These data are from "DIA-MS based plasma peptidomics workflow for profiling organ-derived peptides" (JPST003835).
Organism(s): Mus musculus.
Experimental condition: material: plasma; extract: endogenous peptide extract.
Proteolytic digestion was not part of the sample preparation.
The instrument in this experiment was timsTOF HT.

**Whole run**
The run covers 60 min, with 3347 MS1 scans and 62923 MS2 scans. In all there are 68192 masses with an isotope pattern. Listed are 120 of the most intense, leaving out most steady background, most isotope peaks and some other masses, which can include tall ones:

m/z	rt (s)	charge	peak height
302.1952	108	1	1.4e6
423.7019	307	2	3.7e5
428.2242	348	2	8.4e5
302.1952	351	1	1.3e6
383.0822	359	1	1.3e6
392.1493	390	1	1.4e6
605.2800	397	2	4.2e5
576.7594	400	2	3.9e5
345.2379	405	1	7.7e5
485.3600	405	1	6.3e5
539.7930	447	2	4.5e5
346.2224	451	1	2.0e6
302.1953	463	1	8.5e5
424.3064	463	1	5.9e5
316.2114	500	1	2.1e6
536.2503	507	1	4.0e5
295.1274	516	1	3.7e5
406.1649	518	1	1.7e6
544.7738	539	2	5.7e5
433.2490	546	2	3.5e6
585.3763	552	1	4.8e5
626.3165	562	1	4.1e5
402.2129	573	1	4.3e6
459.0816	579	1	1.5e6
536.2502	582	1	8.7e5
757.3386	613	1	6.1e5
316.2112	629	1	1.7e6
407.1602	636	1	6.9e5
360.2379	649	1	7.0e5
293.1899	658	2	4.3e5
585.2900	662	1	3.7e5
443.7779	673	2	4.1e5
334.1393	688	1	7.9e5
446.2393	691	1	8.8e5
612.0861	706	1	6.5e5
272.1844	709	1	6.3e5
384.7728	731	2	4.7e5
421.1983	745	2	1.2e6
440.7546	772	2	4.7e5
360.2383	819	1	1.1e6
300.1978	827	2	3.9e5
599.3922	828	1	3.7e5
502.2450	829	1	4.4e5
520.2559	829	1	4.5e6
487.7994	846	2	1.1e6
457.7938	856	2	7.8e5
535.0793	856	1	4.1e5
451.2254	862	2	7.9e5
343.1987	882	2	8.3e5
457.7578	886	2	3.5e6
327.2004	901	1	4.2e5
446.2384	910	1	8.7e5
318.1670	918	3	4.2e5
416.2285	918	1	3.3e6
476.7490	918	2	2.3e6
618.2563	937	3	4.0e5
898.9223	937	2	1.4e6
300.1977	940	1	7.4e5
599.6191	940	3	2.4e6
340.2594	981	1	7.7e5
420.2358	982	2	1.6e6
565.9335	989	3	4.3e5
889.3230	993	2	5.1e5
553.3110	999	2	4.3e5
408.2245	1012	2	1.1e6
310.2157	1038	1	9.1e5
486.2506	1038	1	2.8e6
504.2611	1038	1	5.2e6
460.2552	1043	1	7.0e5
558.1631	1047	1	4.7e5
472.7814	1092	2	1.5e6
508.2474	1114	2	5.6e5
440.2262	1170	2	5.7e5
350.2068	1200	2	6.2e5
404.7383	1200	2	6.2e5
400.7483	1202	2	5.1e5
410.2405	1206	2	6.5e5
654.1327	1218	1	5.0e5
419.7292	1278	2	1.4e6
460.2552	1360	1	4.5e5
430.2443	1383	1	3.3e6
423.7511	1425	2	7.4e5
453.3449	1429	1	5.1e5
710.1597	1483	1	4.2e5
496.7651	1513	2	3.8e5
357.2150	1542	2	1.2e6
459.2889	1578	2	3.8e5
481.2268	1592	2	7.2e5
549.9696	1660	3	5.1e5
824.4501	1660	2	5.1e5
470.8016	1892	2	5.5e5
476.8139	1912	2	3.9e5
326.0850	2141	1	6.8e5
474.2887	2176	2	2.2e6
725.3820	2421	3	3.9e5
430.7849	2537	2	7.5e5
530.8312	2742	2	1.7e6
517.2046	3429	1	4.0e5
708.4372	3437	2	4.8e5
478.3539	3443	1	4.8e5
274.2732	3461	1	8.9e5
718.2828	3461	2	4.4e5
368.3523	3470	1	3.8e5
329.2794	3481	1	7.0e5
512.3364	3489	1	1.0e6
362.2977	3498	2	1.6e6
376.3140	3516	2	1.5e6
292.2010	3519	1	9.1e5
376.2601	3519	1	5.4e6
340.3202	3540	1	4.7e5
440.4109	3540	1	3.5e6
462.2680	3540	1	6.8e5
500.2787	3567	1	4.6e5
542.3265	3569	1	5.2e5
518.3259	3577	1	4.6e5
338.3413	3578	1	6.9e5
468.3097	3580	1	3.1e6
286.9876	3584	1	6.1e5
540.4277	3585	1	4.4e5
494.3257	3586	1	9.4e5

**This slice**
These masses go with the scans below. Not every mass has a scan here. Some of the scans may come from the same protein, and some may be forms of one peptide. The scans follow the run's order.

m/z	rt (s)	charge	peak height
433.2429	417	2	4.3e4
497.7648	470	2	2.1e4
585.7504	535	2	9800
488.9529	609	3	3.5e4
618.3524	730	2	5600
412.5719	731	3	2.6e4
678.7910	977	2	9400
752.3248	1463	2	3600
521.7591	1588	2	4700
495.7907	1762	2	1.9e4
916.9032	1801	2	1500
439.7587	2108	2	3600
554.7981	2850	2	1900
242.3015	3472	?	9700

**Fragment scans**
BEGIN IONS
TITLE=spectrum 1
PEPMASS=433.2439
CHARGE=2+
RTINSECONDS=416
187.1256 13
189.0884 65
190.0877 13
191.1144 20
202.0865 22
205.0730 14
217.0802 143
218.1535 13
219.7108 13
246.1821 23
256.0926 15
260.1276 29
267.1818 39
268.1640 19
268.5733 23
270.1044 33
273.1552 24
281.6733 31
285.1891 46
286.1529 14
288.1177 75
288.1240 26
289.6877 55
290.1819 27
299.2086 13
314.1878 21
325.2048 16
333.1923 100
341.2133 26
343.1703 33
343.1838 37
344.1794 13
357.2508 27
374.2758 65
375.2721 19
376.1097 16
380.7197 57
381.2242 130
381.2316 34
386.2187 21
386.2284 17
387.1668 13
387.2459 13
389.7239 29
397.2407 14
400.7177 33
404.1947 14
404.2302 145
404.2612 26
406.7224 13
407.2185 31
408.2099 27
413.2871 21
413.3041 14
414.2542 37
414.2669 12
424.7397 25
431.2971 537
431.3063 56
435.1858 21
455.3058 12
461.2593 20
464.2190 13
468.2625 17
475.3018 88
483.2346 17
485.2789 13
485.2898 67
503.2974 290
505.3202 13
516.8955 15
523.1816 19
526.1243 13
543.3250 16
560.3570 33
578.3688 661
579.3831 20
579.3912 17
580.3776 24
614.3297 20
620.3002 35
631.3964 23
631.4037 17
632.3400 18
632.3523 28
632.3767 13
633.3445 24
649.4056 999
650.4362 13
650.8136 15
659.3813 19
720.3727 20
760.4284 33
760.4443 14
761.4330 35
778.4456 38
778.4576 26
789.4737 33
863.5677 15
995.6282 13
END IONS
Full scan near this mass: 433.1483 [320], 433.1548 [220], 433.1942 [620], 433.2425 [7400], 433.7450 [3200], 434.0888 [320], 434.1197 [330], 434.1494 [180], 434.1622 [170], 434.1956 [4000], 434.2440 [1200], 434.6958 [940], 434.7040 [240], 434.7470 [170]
Peak labels: y(2) = 246.1821, y(3) = 374.2758, y(4) = 431.2971, y(5) = 578.3688, y(5) 2+ = 289.6877, y(6) = 649.4056, y(6) 2+ = 325.2048, y(7) = 778.4456, y(7) 2+ = 389.7239, b(2) = 217.0802, b(3) = 288.1177, b(4) = 435.1858, b(6) = 620.3002, y(3)-NH3 = 357.2508, y(4)-H2O = 413.2871, y(4)-NH3 = 414.2669, y(6)-NH3 = 632.3767, y(7)-H2O = 760.4284, y(7)-NH3 = 761.4330, y(7)-H2O 2+ = 380.7197, b(3)-H2O = 270.1044, a(2) = 189.0884, a(3) = 260.1276, internal FGK = 333.1923, internal AFGK = 404.2302
Best match: SEAFGKVK
Conf.: firm

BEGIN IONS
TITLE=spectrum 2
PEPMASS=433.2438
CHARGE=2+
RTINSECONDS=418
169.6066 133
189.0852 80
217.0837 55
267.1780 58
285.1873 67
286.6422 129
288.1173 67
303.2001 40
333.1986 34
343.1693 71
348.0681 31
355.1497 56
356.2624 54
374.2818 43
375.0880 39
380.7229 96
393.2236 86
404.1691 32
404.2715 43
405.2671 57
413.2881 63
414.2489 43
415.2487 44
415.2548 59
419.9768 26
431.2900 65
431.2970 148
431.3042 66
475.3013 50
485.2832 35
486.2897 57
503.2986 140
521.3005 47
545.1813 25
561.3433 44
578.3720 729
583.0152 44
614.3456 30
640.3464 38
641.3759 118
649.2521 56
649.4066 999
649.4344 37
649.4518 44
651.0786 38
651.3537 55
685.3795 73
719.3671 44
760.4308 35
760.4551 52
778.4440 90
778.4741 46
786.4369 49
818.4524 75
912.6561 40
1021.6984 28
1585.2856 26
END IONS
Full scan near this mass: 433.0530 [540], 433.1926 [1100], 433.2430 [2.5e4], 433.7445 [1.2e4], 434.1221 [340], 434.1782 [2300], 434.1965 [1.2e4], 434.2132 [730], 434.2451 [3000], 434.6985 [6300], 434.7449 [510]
The same precursor as scan 1 and at about the same time. The peaks in common include scan 1's b(2), b(3), y(3), y(4), y(5), y(6) and y(7).
Peak labels: y(3) = 374.2818, y(4) = 431.2970, y(5) = 578.3720, y(6) = 649.4066, y(7) = 778.4440, b(2) = 217.0837, b(3) = 288.1173, b(7) = 719.3671, y(4)-H2O = 413.2881, y(5)-NH3 = 561.3433, y(7)-H2O = 760.4308, y(7)-H2O 2+ = 380.7229, a(2) = 189.0852
Best match: SEAFGKVK
Conf.: firm

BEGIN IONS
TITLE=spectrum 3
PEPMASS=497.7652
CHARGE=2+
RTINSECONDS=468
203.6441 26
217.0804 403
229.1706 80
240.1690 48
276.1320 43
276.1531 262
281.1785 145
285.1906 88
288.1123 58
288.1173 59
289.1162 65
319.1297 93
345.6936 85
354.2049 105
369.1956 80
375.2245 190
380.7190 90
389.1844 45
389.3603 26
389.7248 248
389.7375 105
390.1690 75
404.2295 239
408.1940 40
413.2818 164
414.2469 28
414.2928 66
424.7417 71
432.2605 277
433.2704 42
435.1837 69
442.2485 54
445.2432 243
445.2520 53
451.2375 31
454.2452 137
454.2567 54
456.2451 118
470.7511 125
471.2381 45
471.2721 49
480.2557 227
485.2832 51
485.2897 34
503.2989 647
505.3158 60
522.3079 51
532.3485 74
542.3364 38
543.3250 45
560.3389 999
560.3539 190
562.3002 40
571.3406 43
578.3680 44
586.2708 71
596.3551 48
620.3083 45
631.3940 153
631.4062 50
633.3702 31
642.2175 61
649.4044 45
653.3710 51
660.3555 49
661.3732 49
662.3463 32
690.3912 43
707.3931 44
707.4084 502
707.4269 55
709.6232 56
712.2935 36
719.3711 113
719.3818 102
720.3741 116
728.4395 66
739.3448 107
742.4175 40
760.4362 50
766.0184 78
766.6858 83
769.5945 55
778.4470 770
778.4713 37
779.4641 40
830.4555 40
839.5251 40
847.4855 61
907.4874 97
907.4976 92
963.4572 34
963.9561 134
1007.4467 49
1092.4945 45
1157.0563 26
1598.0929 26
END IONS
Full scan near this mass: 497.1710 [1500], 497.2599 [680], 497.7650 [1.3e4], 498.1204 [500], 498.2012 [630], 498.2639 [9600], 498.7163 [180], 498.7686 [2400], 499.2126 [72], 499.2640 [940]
Against scan 1, the neutral mass is about 129.04 Da heavier. The peaks in common include that scan's b(2), b(3), b(4) and b(6). Moved by the same mass, divided by the ion's charge: scan 1's y(2) to 375.2245 (y(3) here), y(4) to 560.3389 (y(5) here), y(5) to 707.4084 (y(6) here), y(5) 2+ to 354.2049 (y(6) 2+ here), y(6) to 778.4470 (y(7) here).
Peak labels: y(2) = 276.1531, y(3) = 375.2245, y(5) = 560.3389, y(6) = 707.4084, y(6) 2+ = 354.2049, y(7) = 778.4470, y(7) 2+ = 389.7248, y(8) = 907.4874, y(8) 2+ = 454.2452, b(2) = 217.0804, b(3) = 288.1173, b(4) = 435.1837, b(6) = 620.3083, b(7) = 719.3711, y(5)-H2O = 542.3364, y(6)-NH3 = 690.3912, y(6)-NH3 2+ = 345.6936, y(7)-H2O = 760.4362, y(7)-H2O 2+ = 380.7190, y(8)-H2O 2+ = 445.2432, internal AFG = 276.1320, internal GKV = 285.1906, internal AFGK = 404.2295, internal FGKV = 432.2605
Best match: SEAFGKVKE
Conf.: firm

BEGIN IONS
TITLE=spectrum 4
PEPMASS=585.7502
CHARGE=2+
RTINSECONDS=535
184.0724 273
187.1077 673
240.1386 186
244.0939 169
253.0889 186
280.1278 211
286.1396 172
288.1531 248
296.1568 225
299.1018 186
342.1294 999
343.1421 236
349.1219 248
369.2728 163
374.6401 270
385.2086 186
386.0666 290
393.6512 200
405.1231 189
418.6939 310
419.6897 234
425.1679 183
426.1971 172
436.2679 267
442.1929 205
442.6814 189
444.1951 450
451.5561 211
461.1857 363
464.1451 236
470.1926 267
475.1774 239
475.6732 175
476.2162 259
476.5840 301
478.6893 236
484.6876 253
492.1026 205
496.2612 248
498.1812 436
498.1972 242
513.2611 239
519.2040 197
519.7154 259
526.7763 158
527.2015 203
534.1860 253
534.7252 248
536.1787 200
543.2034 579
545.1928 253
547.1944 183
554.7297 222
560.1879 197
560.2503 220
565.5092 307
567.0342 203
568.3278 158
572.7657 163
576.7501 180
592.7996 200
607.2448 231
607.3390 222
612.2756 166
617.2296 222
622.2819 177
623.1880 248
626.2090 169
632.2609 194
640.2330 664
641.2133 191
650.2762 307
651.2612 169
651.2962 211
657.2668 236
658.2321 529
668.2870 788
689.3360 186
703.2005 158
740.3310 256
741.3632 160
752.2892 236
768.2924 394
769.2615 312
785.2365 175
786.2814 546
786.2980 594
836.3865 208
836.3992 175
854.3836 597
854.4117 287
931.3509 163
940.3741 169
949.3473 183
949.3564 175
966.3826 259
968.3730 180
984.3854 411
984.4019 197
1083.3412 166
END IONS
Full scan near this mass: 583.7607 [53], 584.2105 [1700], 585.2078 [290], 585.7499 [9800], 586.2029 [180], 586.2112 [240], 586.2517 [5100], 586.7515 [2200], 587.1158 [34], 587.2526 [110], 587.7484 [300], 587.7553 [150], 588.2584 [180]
Peak labels: y(2) = 187.1077, y(3) = 288.1531, y(4) = 385.2086, y(5) = 513.2611, y(8) = 854.3836, b(5) = 543.2034, b(6) = 658.2321, b(7) = 786.2980, b(9) = 984.3854, y(8)-H2O = 836.3865, b(3)-H2O = 299.1018, b(6)-H2O = 640.2330, b(6)-NH3 = 641.2133, b(7)-H2O = 768.2924, b(7)-NH3 = 769.2615, b(9)-H2O = 966.3826, p-H2O 2+ = 576.7501, internal PED = 342.1294, internal DQPT = 442.1929, internal PEDQPT = 668.2870
Best match: DSNPEDQPTPA
Conf.: firm

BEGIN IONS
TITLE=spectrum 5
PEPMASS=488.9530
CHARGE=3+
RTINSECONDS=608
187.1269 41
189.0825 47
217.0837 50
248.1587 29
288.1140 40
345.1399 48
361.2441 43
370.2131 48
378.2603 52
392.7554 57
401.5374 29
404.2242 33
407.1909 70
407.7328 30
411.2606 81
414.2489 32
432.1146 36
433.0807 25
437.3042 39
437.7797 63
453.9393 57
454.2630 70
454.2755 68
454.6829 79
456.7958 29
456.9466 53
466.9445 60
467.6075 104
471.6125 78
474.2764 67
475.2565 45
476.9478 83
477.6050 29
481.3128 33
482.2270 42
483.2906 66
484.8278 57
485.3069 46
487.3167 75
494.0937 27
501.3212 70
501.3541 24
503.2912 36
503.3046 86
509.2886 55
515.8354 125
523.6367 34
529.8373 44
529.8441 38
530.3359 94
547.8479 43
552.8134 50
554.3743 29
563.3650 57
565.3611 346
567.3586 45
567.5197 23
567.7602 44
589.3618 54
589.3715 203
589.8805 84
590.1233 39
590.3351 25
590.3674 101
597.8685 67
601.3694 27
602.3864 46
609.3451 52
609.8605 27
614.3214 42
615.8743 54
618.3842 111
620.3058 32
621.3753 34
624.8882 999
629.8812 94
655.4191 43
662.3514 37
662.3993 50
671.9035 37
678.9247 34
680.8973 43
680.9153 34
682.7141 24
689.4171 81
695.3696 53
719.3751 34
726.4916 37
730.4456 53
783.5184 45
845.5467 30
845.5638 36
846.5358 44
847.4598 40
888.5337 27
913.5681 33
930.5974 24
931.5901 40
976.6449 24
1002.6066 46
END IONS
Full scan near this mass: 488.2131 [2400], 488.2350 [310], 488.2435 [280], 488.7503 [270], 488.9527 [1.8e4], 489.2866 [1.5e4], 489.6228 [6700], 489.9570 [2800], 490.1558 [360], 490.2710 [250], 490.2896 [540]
Against scan 3, the neutral mass is about 470.32 Da heavier. Recurring here: that scan's b(2), b(3), b(6) and b(7). Moved by the same mass, divided by the ion's charge: that scan's y(3) to 845.5467 (y(7) here), y(6) 2+ to 589.3715 (y(10) 2+ here), y(7) 2+ to 624.8882 (y(11) 2+ here), y(8) 2+ to 689.4171 (y(12) 2+ here).
Peak labels: y(2) = 248.1587, y(3) = 361.2441, y(5) = 618.3842, y(7) = 845.5467, y(8) 2+ = 487.3167, y(9) 2+ = 515.8354, y(10) 2+ = 589.3715, y(11) 2+ = 624.8882, y(12) 2+ = 689.4171, b(2) = 217.0837, b(3) = 288.1140, b(6) = 620.3058, b(7) = 719.3751, b(8) = 847.4598, b(10) 2+ = 552.8134, b(11) 2+ = 609.3451, y(11)-H2O 2+ = 615.8743, y(12)-NH3 2+ = 680.8973, internal KVKE = 485.3069
Best match: SEAFGKVKEKLKT
Conf.: firm

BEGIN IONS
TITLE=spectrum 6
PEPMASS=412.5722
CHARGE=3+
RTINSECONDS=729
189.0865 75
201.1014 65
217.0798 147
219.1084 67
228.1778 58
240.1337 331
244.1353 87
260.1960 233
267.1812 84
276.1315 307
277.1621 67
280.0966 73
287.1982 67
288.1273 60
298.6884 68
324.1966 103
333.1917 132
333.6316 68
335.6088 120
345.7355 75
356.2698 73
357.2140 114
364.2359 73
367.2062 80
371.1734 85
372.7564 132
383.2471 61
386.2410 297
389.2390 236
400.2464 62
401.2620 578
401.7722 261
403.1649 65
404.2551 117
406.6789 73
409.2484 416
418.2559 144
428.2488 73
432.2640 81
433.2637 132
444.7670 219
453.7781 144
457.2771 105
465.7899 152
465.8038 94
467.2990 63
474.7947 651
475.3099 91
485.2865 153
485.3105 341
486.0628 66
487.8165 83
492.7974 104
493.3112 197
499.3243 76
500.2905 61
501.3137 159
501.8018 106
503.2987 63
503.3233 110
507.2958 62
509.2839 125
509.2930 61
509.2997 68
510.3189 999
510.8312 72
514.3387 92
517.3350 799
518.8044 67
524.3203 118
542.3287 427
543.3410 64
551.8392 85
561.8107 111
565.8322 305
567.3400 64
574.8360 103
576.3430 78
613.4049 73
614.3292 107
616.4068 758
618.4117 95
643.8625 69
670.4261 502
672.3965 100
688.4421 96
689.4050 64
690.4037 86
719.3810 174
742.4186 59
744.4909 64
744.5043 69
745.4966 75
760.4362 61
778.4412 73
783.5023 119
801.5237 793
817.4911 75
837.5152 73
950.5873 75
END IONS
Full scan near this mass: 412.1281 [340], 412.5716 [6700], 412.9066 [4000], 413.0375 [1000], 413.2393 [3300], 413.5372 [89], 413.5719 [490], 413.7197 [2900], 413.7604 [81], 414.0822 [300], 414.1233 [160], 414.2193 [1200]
Against scan 5, the neutral mass is about 229.14 Da lighter. Shared peaks include that scan's b(2) and b(7). Moved by the same mass, divided by the ion's charge: that scan's y(5) to 389.2390 (y(3) here), y(7) to 616.4068 (y(5) here), y(9) 2+ to 401.2620 (y(7) 2+ here), y(10) 2+ to 474.7947 (y(8) 2+ here), y(11) 2+ to 510.3189 (y(9) 2+ here).
Peak labels: y(2) = 260.1960, y(3) = 389.2390, y(4) = 517.3350, y(5) = 616.4068, y(6) = 744.5043, y(6) 2+ = 372.7564, y(7) = 801.5237, y(7) 2+ = 401.2620, y(8) 2+ = 474.7947, y(9) 2+ = 510.3189, y(10) 2+ = 574.8360, b(2) = 217.0798, b(7) = 719.3810, y(4)-H2O = 499.3243, y(6)-NH3 2+ = 364.2359, y(7)-H2O = 783.5023, y(8)-H2O 2+ = 465.7899, y(9)-H2O 2+ = 501.3137, y(9)-NH3 2+ = 501.8018, y(10)-H2O 2+ = 565.8322, a(2) = 189.0865, internal FGK = 333.1917, internal VKE = 357.2140, internal KEK = 386.2410, internal FGKV = 432.2640, internal KVKE = 485.3105
Best match: SEAFGKVKEKL
Conf.: firm

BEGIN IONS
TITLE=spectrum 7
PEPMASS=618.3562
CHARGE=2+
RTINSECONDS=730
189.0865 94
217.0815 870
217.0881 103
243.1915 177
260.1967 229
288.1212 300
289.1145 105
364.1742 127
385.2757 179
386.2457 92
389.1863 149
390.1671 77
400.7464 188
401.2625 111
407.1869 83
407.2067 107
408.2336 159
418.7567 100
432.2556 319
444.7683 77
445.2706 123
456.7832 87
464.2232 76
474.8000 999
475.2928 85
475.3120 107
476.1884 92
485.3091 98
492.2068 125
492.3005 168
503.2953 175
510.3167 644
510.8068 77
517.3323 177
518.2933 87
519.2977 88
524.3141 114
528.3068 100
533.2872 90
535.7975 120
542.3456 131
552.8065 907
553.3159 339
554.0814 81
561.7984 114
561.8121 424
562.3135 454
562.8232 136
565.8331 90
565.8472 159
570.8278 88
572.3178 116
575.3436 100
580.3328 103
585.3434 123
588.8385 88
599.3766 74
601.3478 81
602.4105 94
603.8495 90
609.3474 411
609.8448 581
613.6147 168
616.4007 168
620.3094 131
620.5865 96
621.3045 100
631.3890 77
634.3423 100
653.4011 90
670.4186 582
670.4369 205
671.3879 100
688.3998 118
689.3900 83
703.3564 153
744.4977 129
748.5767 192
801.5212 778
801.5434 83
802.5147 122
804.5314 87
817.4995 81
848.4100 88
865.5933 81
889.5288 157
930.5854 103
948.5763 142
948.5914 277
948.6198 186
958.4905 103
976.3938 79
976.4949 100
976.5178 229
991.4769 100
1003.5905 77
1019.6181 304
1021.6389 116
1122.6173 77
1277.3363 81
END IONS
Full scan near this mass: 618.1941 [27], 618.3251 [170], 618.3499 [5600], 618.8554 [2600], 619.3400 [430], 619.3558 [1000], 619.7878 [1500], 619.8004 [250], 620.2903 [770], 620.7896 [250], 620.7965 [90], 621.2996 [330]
The same neutral mass as scan 6, at another charge and at about the same time. The peaks in common include scan 6's y(2), y(4), y(5), y(6), y(7), y(7) 2+, y(8) 2+ and y(9) 2+.
Peak labels: y(2) = 260.1967, y(4) = 517.3323, y(5) = 616.4007, y(6) = 744.4977, y(7) = 801.5212, y(7) 2+ = 401.2625, y(8) = 948.5914, y(8) 2+ = 474.8000, y(9) = 1019.6181, y(9) 2+ = 510.3167, b(2) = 217.0815, b(3) = 288.1212, b(5) = 492.2068, b(6) = 620.3094, b(9) = 976.5178, b(10) 2+ = 552.8065, y(5)-NH3 = 599.3766, y(8)-H2O = 930.5854, y(10)-H2O 2+ = 565.8331, b(9)-H2O = 958.4905, a(2) = 189.0865, p-H2O 2+ = 609.3474, p-NH3 2+ = 609.8448, internal KVKE = 485.3091
Best match: SEAFGKVKEKL
Conf.: firm

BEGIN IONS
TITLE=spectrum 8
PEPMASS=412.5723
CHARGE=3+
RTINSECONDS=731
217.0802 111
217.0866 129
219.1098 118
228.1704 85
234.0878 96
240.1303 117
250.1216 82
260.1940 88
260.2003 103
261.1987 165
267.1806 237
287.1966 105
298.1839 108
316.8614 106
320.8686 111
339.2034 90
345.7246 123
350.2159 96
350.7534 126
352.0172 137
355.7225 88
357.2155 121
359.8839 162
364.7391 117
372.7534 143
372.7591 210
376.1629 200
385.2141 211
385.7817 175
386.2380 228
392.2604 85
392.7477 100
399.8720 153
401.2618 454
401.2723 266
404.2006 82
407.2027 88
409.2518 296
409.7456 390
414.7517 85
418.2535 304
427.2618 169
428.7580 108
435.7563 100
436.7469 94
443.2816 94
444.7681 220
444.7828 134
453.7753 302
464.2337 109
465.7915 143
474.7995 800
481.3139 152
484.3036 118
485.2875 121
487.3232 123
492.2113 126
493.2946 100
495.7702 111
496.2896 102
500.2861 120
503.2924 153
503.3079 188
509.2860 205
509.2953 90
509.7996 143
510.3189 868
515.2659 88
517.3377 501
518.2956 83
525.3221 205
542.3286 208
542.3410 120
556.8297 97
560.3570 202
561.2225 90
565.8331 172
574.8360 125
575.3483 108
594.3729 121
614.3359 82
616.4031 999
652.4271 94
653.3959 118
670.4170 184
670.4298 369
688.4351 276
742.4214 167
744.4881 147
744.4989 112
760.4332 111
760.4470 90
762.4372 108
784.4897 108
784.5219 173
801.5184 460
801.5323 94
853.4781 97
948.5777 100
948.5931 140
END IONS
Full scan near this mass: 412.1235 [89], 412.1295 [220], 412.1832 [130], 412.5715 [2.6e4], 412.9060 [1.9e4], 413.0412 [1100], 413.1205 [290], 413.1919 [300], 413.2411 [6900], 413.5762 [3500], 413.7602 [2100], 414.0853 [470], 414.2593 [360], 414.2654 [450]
Same precursor as scan 6 and at about the same time. The peaks in common include that scan's y(5), y(6), y(6) 2+, y(7), y(7) 2+, y(8) 2+, y(9) 2+ and y(10) 2+.
Peak labels: y(2) = 260.1940, y(4) = 517.3377, y(5) = 616.4031, y(6) = 744.4989, y(6) 2+ = 372.7534, y(7) = 801.5184, y(7) 2+ = 401.2618, y(8) = 948.5931, y(8) 2+ = 474.7995, y(9) 2+ = 510.3189, y(10) 2+ = 574.8360, b(2) = 217.0802, b(5) = 492.2113, y(7)-NH3 = 784.4897, y(7)-H2O 2+ = 392.2604, y(7)-NH3 2+ = 392.7477, y(8)-H2O 2+ = 465.7915, y(10)-H2O 2+ = 565.8331, internal VKE-H2O = 339.2034, internal VKE = 357.2155, internal KEK = 386.2380
Best match: SEAFGKVKEKL
Conf.: firm

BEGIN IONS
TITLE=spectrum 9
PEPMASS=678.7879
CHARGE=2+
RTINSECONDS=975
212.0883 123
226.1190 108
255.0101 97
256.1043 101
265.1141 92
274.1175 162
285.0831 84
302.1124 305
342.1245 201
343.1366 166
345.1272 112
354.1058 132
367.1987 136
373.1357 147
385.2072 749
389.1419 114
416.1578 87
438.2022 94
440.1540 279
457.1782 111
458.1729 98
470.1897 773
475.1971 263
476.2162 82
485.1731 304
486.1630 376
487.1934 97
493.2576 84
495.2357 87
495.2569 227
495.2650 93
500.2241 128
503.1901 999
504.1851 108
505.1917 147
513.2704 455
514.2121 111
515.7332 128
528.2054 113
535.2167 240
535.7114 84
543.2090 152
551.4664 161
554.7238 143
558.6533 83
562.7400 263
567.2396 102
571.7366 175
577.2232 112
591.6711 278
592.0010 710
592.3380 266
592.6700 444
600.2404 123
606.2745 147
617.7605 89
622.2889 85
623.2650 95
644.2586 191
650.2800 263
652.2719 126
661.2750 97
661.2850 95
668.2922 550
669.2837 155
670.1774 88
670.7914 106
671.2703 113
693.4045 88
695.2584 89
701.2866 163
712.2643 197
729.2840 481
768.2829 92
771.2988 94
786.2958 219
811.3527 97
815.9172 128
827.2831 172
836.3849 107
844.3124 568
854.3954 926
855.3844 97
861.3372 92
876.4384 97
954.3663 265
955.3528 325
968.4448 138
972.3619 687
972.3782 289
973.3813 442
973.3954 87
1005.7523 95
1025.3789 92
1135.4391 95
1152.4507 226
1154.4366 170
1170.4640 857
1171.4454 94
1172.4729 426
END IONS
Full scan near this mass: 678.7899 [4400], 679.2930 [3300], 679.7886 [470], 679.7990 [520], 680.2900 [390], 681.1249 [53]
Against scan 4, this peptide measures about 186.08 Da heavier. Shared peaks include that scan's y(4), y(5) and y(8). Moved by the same mass: that scan's b(5) to 729.2840 (b(6) here), b(6) to 844.3124 (b(7) here), b(7) to 972.3619 (b(8) here), b(9) to 1170.4640 (b(10) here).
Peak labels: y(4) = 385.2072, y(5) = 513.2704, y(8) = 854.3954, y(9) = 968.4448, b(2) = 302.1124, b(3) = 389.1419, b(4) = 503.1901, b(5) = 600.2404, b(6) = 729.2840, b(7) = 844.3124, b(8) = 972.3619, b(10) = 1170.4640, y(4)-H2O = 367.1987, y(5)-H2O = 495.2569, y(8)-H2O = 836.3849, b(4)-H2O = 485.1731, b(4)-NH3 = 486.1630, b(6)-NH3 = 712.2643, b(7)-NH3 = 827.2831, b(8)-H2O = 954.3663, b(8)-NH3 = 955.3528, b(10)-H2O = 1152.4507, a(2) = 274.1175, a(4) = 475.1971, a(6) = 701.2866, internal QP = 226.1190, internal EDQ = 373.1357, internal PEDQ = 470.1897, internal PEDQP = 567.2396, internal PEDQPT = 668.2922
Best match: WDSNPEDQPTPA
Conf.: firm

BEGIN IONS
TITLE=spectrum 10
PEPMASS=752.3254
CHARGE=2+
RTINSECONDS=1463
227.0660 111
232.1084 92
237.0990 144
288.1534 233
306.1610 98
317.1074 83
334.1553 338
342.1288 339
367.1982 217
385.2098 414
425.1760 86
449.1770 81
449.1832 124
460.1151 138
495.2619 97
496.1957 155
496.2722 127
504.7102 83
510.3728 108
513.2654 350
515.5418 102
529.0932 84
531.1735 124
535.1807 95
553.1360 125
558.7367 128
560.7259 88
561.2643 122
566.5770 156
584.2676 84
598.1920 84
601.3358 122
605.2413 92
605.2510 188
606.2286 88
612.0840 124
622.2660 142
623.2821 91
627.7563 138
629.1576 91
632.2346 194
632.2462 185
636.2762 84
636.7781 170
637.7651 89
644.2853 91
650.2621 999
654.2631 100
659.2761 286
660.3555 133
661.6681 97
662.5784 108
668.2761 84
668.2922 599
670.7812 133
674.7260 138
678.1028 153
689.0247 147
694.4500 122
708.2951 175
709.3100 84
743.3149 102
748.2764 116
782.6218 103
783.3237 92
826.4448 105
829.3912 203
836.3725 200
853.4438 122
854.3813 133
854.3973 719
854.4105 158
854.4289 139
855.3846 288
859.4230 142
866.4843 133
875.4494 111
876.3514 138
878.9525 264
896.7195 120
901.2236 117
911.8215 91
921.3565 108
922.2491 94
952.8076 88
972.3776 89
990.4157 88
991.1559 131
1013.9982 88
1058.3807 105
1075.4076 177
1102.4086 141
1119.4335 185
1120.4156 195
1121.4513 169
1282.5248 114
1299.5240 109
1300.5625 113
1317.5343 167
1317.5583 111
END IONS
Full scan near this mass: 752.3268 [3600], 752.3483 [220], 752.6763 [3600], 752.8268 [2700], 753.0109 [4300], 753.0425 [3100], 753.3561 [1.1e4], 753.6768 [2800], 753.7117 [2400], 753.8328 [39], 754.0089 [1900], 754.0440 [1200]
Against scan 9, this peptide measures about 147.07 Da heavier. Shared peaks include scan 9's y(4), y(5) and y(8). Moved by the same mass: scan 9's b(2) to 449.1832 (b(3) here), b(4) to 650.2621 (b(5) here), b(6) to 876.3514 (b(7) here), b(8) to 1119.4335 (b(9) here), b(10) to 1317.5343 (b(11) here).
Peak labels: y(3) = 288.1534, y(4) = 385.2098, y(5) = 513.2654, y(8) = 854.3813, b(2) = 334.1553, b(3) = 449.1832, b(5) = 650.2621, b(7) = 876.3514, b(9) = 1119.4335, b(11) = 1317.5343, y(4)-H2O = 367.1982, y(5)-H2O = 495.2619, y(8)-H2O = 836.3725, b(5)-H2O = 632.2462, b(9)-NH3 = 1102.4086, b(11)-H2O = 1299.5240, a(2) = 306.1610, p-H2O 2+ = 743.3149, internal DSN = 317.1074, internal PED = 342.1288, internal PEDQPT = 668.2922
Best match: FWDSNPEDQPTPA
Conf.: firm

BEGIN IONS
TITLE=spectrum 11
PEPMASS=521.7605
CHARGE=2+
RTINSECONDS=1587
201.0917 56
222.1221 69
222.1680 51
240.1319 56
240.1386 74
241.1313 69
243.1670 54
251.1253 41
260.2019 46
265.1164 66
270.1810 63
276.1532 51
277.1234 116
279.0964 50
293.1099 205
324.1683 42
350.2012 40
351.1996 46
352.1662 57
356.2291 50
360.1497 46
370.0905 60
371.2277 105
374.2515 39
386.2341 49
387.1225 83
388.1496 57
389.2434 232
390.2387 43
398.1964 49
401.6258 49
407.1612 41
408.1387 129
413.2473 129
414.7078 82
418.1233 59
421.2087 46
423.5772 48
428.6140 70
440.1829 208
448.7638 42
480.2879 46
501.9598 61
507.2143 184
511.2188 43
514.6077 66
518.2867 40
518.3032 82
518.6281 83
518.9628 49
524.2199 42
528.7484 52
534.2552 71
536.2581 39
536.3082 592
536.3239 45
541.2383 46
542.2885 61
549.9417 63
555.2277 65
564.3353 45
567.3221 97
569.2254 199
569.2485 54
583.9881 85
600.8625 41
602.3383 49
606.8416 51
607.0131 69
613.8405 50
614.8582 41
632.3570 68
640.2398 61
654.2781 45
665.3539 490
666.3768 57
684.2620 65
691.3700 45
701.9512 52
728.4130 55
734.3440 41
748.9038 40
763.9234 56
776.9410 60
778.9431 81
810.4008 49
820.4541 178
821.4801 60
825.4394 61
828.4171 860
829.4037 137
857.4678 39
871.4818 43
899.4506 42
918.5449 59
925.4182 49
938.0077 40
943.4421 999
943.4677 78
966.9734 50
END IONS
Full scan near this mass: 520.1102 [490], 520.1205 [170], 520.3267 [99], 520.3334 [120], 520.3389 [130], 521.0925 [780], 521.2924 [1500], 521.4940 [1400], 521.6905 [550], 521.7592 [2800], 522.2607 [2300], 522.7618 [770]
Peak labels: y(2) = 260.2019, y(3) = 389.2434, y(4) = 536.3082, y(5) = 665.3539, y(6) = 828.4171, y(6) 2+ = 414.7078, y(7) = 943.4421, b(4) = 507.2143, b(5) = 654.2781, y(2)-NH3 = 243.1670, y(3)-H2O = 371.2277, y(4)-H2O = 518.3032, y(5)-H2O 2+ = 324.1683, y(6)-H2O = 810.4008, y(7)-H2O = 925.4182, b(3)-H2O = 360.1497, internal DY = 279.0964, internal DYE = 408.1387, internal YEF = 440.1829, internal EFEK = 534.2552, internal YEFE = 569.2254
Best match: VDYEFEKL
Conf.: firm

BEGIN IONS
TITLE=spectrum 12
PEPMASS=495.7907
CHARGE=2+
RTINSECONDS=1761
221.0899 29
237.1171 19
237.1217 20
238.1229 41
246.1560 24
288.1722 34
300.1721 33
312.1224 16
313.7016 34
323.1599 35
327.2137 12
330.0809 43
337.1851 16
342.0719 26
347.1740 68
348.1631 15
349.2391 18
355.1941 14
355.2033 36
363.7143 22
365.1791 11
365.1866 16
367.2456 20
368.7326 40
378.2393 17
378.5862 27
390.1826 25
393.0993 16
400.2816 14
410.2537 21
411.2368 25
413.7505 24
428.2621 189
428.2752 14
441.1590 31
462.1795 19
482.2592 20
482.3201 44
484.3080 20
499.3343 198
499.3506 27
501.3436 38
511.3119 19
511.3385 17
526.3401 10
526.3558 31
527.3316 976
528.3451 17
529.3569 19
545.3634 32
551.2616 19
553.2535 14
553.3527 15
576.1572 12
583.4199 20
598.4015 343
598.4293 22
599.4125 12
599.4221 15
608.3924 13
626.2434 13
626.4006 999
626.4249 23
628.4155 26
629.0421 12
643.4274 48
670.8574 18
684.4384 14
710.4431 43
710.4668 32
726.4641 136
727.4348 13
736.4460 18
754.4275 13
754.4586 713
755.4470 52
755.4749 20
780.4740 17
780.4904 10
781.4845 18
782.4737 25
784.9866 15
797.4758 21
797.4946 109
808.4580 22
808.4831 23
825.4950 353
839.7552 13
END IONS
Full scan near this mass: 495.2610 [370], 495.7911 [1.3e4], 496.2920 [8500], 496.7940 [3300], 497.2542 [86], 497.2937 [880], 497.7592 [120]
Peak labels: y(2) = 237.1217, y(3) = 365.1791, b(3) = 327.2137, b(4) = 428.2621, b(5) = 527.3316, b(6) = 626.4006, b(6) 2+ = 313.7016, b(7) = 754.4586, b(8) = 825.4950, y(3)-H2O = 347.1740, b(4)-H2O = 410.2537, b(4)-NH3 = 411.2368, b(6)-H2O = 608.3924, b(7)-H2O = 736.4460, b(7)-H2O 2+ = 368.7326, b(8)-NH3 = 808.4580, a(5) = 499.3343, a(6) = 598.4015, a(7) = 726.4641, a(8) = 797.4946
Best match: RGLTVVQAF
Conf.: firm

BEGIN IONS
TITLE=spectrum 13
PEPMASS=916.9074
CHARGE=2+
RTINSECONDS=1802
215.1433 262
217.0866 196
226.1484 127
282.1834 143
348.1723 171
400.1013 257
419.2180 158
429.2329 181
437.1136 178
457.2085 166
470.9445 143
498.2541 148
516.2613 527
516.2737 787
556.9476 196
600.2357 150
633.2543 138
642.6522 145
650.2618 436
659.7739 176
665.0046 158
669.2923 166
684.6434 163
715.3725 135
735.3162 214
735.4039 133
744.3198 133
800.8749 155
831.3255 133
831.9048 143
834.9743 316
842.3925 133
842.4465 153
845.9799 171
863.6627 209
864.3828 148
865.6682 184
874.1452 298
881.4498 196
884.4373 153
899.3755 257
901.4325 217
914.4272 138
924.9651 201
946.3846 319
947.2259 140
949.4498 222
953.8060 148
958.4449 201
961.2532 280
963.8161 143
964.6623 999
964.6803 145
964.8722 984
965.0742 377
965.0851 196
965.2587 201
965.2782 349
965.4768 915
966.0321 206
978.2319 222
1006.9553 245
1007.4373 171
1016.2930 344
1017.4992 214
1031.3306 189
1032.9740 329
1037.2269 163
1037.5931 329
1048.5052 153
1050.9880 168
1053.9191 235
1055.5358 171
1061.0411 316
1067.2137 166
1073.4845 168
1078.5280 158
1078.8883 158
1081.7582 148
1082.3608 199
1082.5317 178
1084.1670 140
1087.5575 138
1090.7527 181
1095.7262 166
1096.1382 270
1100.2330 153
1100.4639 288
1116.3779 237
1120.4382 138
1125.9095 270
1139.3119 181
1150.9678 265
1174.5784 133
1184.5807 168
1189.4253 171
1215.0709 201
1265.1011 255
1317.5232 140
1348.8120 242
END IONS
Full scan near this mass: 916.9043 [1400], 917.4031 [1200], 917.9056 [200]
Peak labels: y(3) = 348.1723, y(5) = 516.2613, b(11) = 1317.5232, y(5)-H2O = 498.2541
Best match: FWDSNPEDQPTPAIES
Conf.: good

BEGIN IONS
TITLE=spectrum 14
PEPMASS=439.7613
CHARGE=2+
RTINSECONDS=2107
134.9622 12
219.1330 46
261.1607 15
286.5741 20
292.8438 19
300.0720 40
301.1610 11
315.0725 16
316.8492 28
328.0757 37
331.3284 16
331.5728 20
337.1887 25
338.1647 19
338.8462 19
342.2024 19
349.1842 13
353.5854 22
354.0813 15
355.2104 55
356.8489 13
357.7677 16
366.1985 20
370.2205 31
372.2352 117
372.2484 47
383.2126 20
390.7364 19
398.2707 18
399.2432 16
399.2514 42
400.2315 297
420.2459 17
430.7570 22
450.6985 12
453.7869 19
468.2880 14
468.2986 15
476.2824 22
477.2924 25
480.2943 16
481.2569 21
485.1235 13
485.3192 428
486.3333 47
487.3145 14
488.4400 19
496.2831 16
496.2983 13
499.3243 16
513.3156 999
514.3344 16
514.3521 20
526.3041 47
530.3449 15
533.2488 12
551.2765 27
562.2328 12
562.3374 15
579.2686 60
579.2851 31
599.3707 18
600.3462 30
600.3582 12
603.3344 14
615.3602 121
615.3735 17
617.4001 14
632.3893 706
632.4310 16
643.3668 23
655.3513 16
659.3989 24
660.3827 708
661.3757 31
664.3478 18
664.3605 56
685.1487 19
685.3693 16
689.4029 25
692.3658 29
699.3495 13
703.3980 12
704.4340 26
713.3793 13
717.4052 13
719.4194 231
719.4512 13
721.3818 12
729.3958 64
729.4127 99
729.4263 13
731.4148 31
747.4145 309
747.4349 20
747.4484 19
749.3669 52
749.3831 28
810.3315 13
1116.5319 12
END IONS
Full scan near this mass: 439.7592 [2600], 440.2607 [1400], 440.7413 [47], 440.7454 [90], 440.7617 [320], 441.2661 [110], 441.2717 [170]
Peak labels: y(2) = 219.1330, y(3) = 366.1985, b(3) = 301.1610, b(4) = 400.2315, b(5) = 513.3156, b(6) = 660.3827, b(7) = 747.4145, b(5)-NH3 = 496.2831, b(6)-NH3 = 643.3668, b(7)-H2O = 729.3958, a(4) = 372.2352, a(5) = 485.3192, a(6) = 632.3893, a(7) = 719.4194, p-H2O 2+ = 430.7570, internal LF = 261.1607
Best match: RGSVLFSL
Conf.: firm

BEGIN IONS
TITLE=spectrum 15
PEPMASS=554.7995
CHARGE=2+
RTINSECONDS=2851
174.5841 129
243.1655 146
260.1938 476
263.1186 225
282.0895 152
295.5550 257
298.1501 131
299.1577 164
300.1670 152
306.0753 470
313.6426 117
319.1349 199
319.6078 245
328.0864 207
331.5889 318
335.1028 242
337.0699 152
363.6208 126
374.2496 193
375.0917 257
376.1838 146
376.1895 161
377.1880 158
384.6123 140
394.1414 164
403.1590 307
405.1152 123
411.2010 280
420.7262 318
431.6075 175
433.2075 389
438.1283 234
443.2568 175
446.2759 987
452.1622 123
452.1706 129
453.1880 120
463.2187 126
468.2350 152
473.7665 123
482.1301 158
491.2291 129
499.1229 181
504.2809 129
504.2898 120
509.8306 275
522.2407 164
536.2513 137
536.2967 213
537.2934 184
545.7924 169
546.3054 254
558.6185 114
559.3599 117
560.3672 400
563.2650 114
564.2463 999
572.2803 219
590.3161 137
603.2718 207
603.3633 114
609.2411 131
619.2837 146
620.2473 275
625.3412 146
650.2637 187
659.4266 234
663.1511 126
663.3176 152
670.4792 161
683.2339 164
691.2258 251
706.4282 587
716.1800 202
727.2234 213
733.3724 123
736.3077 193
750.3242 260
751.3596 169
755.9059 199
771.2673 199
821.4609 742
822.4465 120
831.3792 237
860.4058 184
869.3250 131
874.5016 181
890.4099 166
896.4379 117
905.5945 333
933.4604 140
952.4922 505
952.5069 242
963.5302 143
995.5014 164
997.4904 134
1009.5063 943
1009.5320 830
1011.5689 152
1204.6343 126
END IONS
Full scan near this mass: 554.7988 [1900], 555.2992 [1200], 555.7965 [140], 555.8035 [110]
Peak labels: y(2) = 260.1938, y(3) = 446.2759, y(4) = 559.3599, y(5) = 706.4282, y(6) = 821.4609, y(7) = 952.4922, y(8) = 1009.5063, b(4) = 403.1590, b(6) = 663.3176, y(2)-NH3 = 243.1655, y(7)-NH3 2+ = 468.2350, b(7)-H2O = 831.3792, p-H2O 2+ = 545.7924, internal DFI = 376.1838, internal MDF = 394.1414
Best match: VGMDFIWKI
Conf.: firm

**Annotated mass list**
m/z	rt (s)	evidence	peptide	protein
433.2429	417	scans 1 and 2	SEAFGKVK	Apoc1
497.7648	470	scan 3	SEAFGKVKE	Apoc1
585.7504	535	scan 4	DSNPEDQPTPA	Apoc3
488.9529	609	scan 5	SEAFGKVKEKLKT	Apoc1
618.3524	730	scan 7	SEAFGKVKEKL	Apoc1
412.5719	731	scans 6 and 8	SEAFGKVKEKL	Apoc1
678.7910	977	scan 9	WDSNPEDQPTPA	Apoc3
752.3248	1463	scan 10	FWDSNPEDQPTPA	Apoc3
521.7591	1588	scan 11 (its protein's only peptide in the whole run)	VDYEFEKL	Hspa12a (rests on one peptide)
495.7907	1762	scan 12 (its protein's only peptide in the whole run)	RGLTVVQAF	Fdps (rests on one peptide)
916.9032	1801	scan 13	FWDSNPEDQPTPAIES	Apoc3
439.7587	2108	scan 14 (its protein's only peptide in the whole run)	RGSVLFSL	Sytl1 (rests on one peptide)
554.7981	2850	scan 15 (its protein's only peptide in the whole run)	VGMDFIWKI	Usp24 (rests on one peptide)
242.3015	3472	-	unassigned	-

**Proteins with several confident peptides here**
- Scans 1, 2, 3, 5, 6, 7 and 8: 4 peptides of Apolipoprotein C-I (Apoc1, P34928). These scans cover residues 73-85 of its 88 residues.
- Scans 4, 9, 10 and 13: 4 peptides of Apolipoprotein C-III (Apoc3, P33622). These scans cover residues 84-99 of its 99 residues.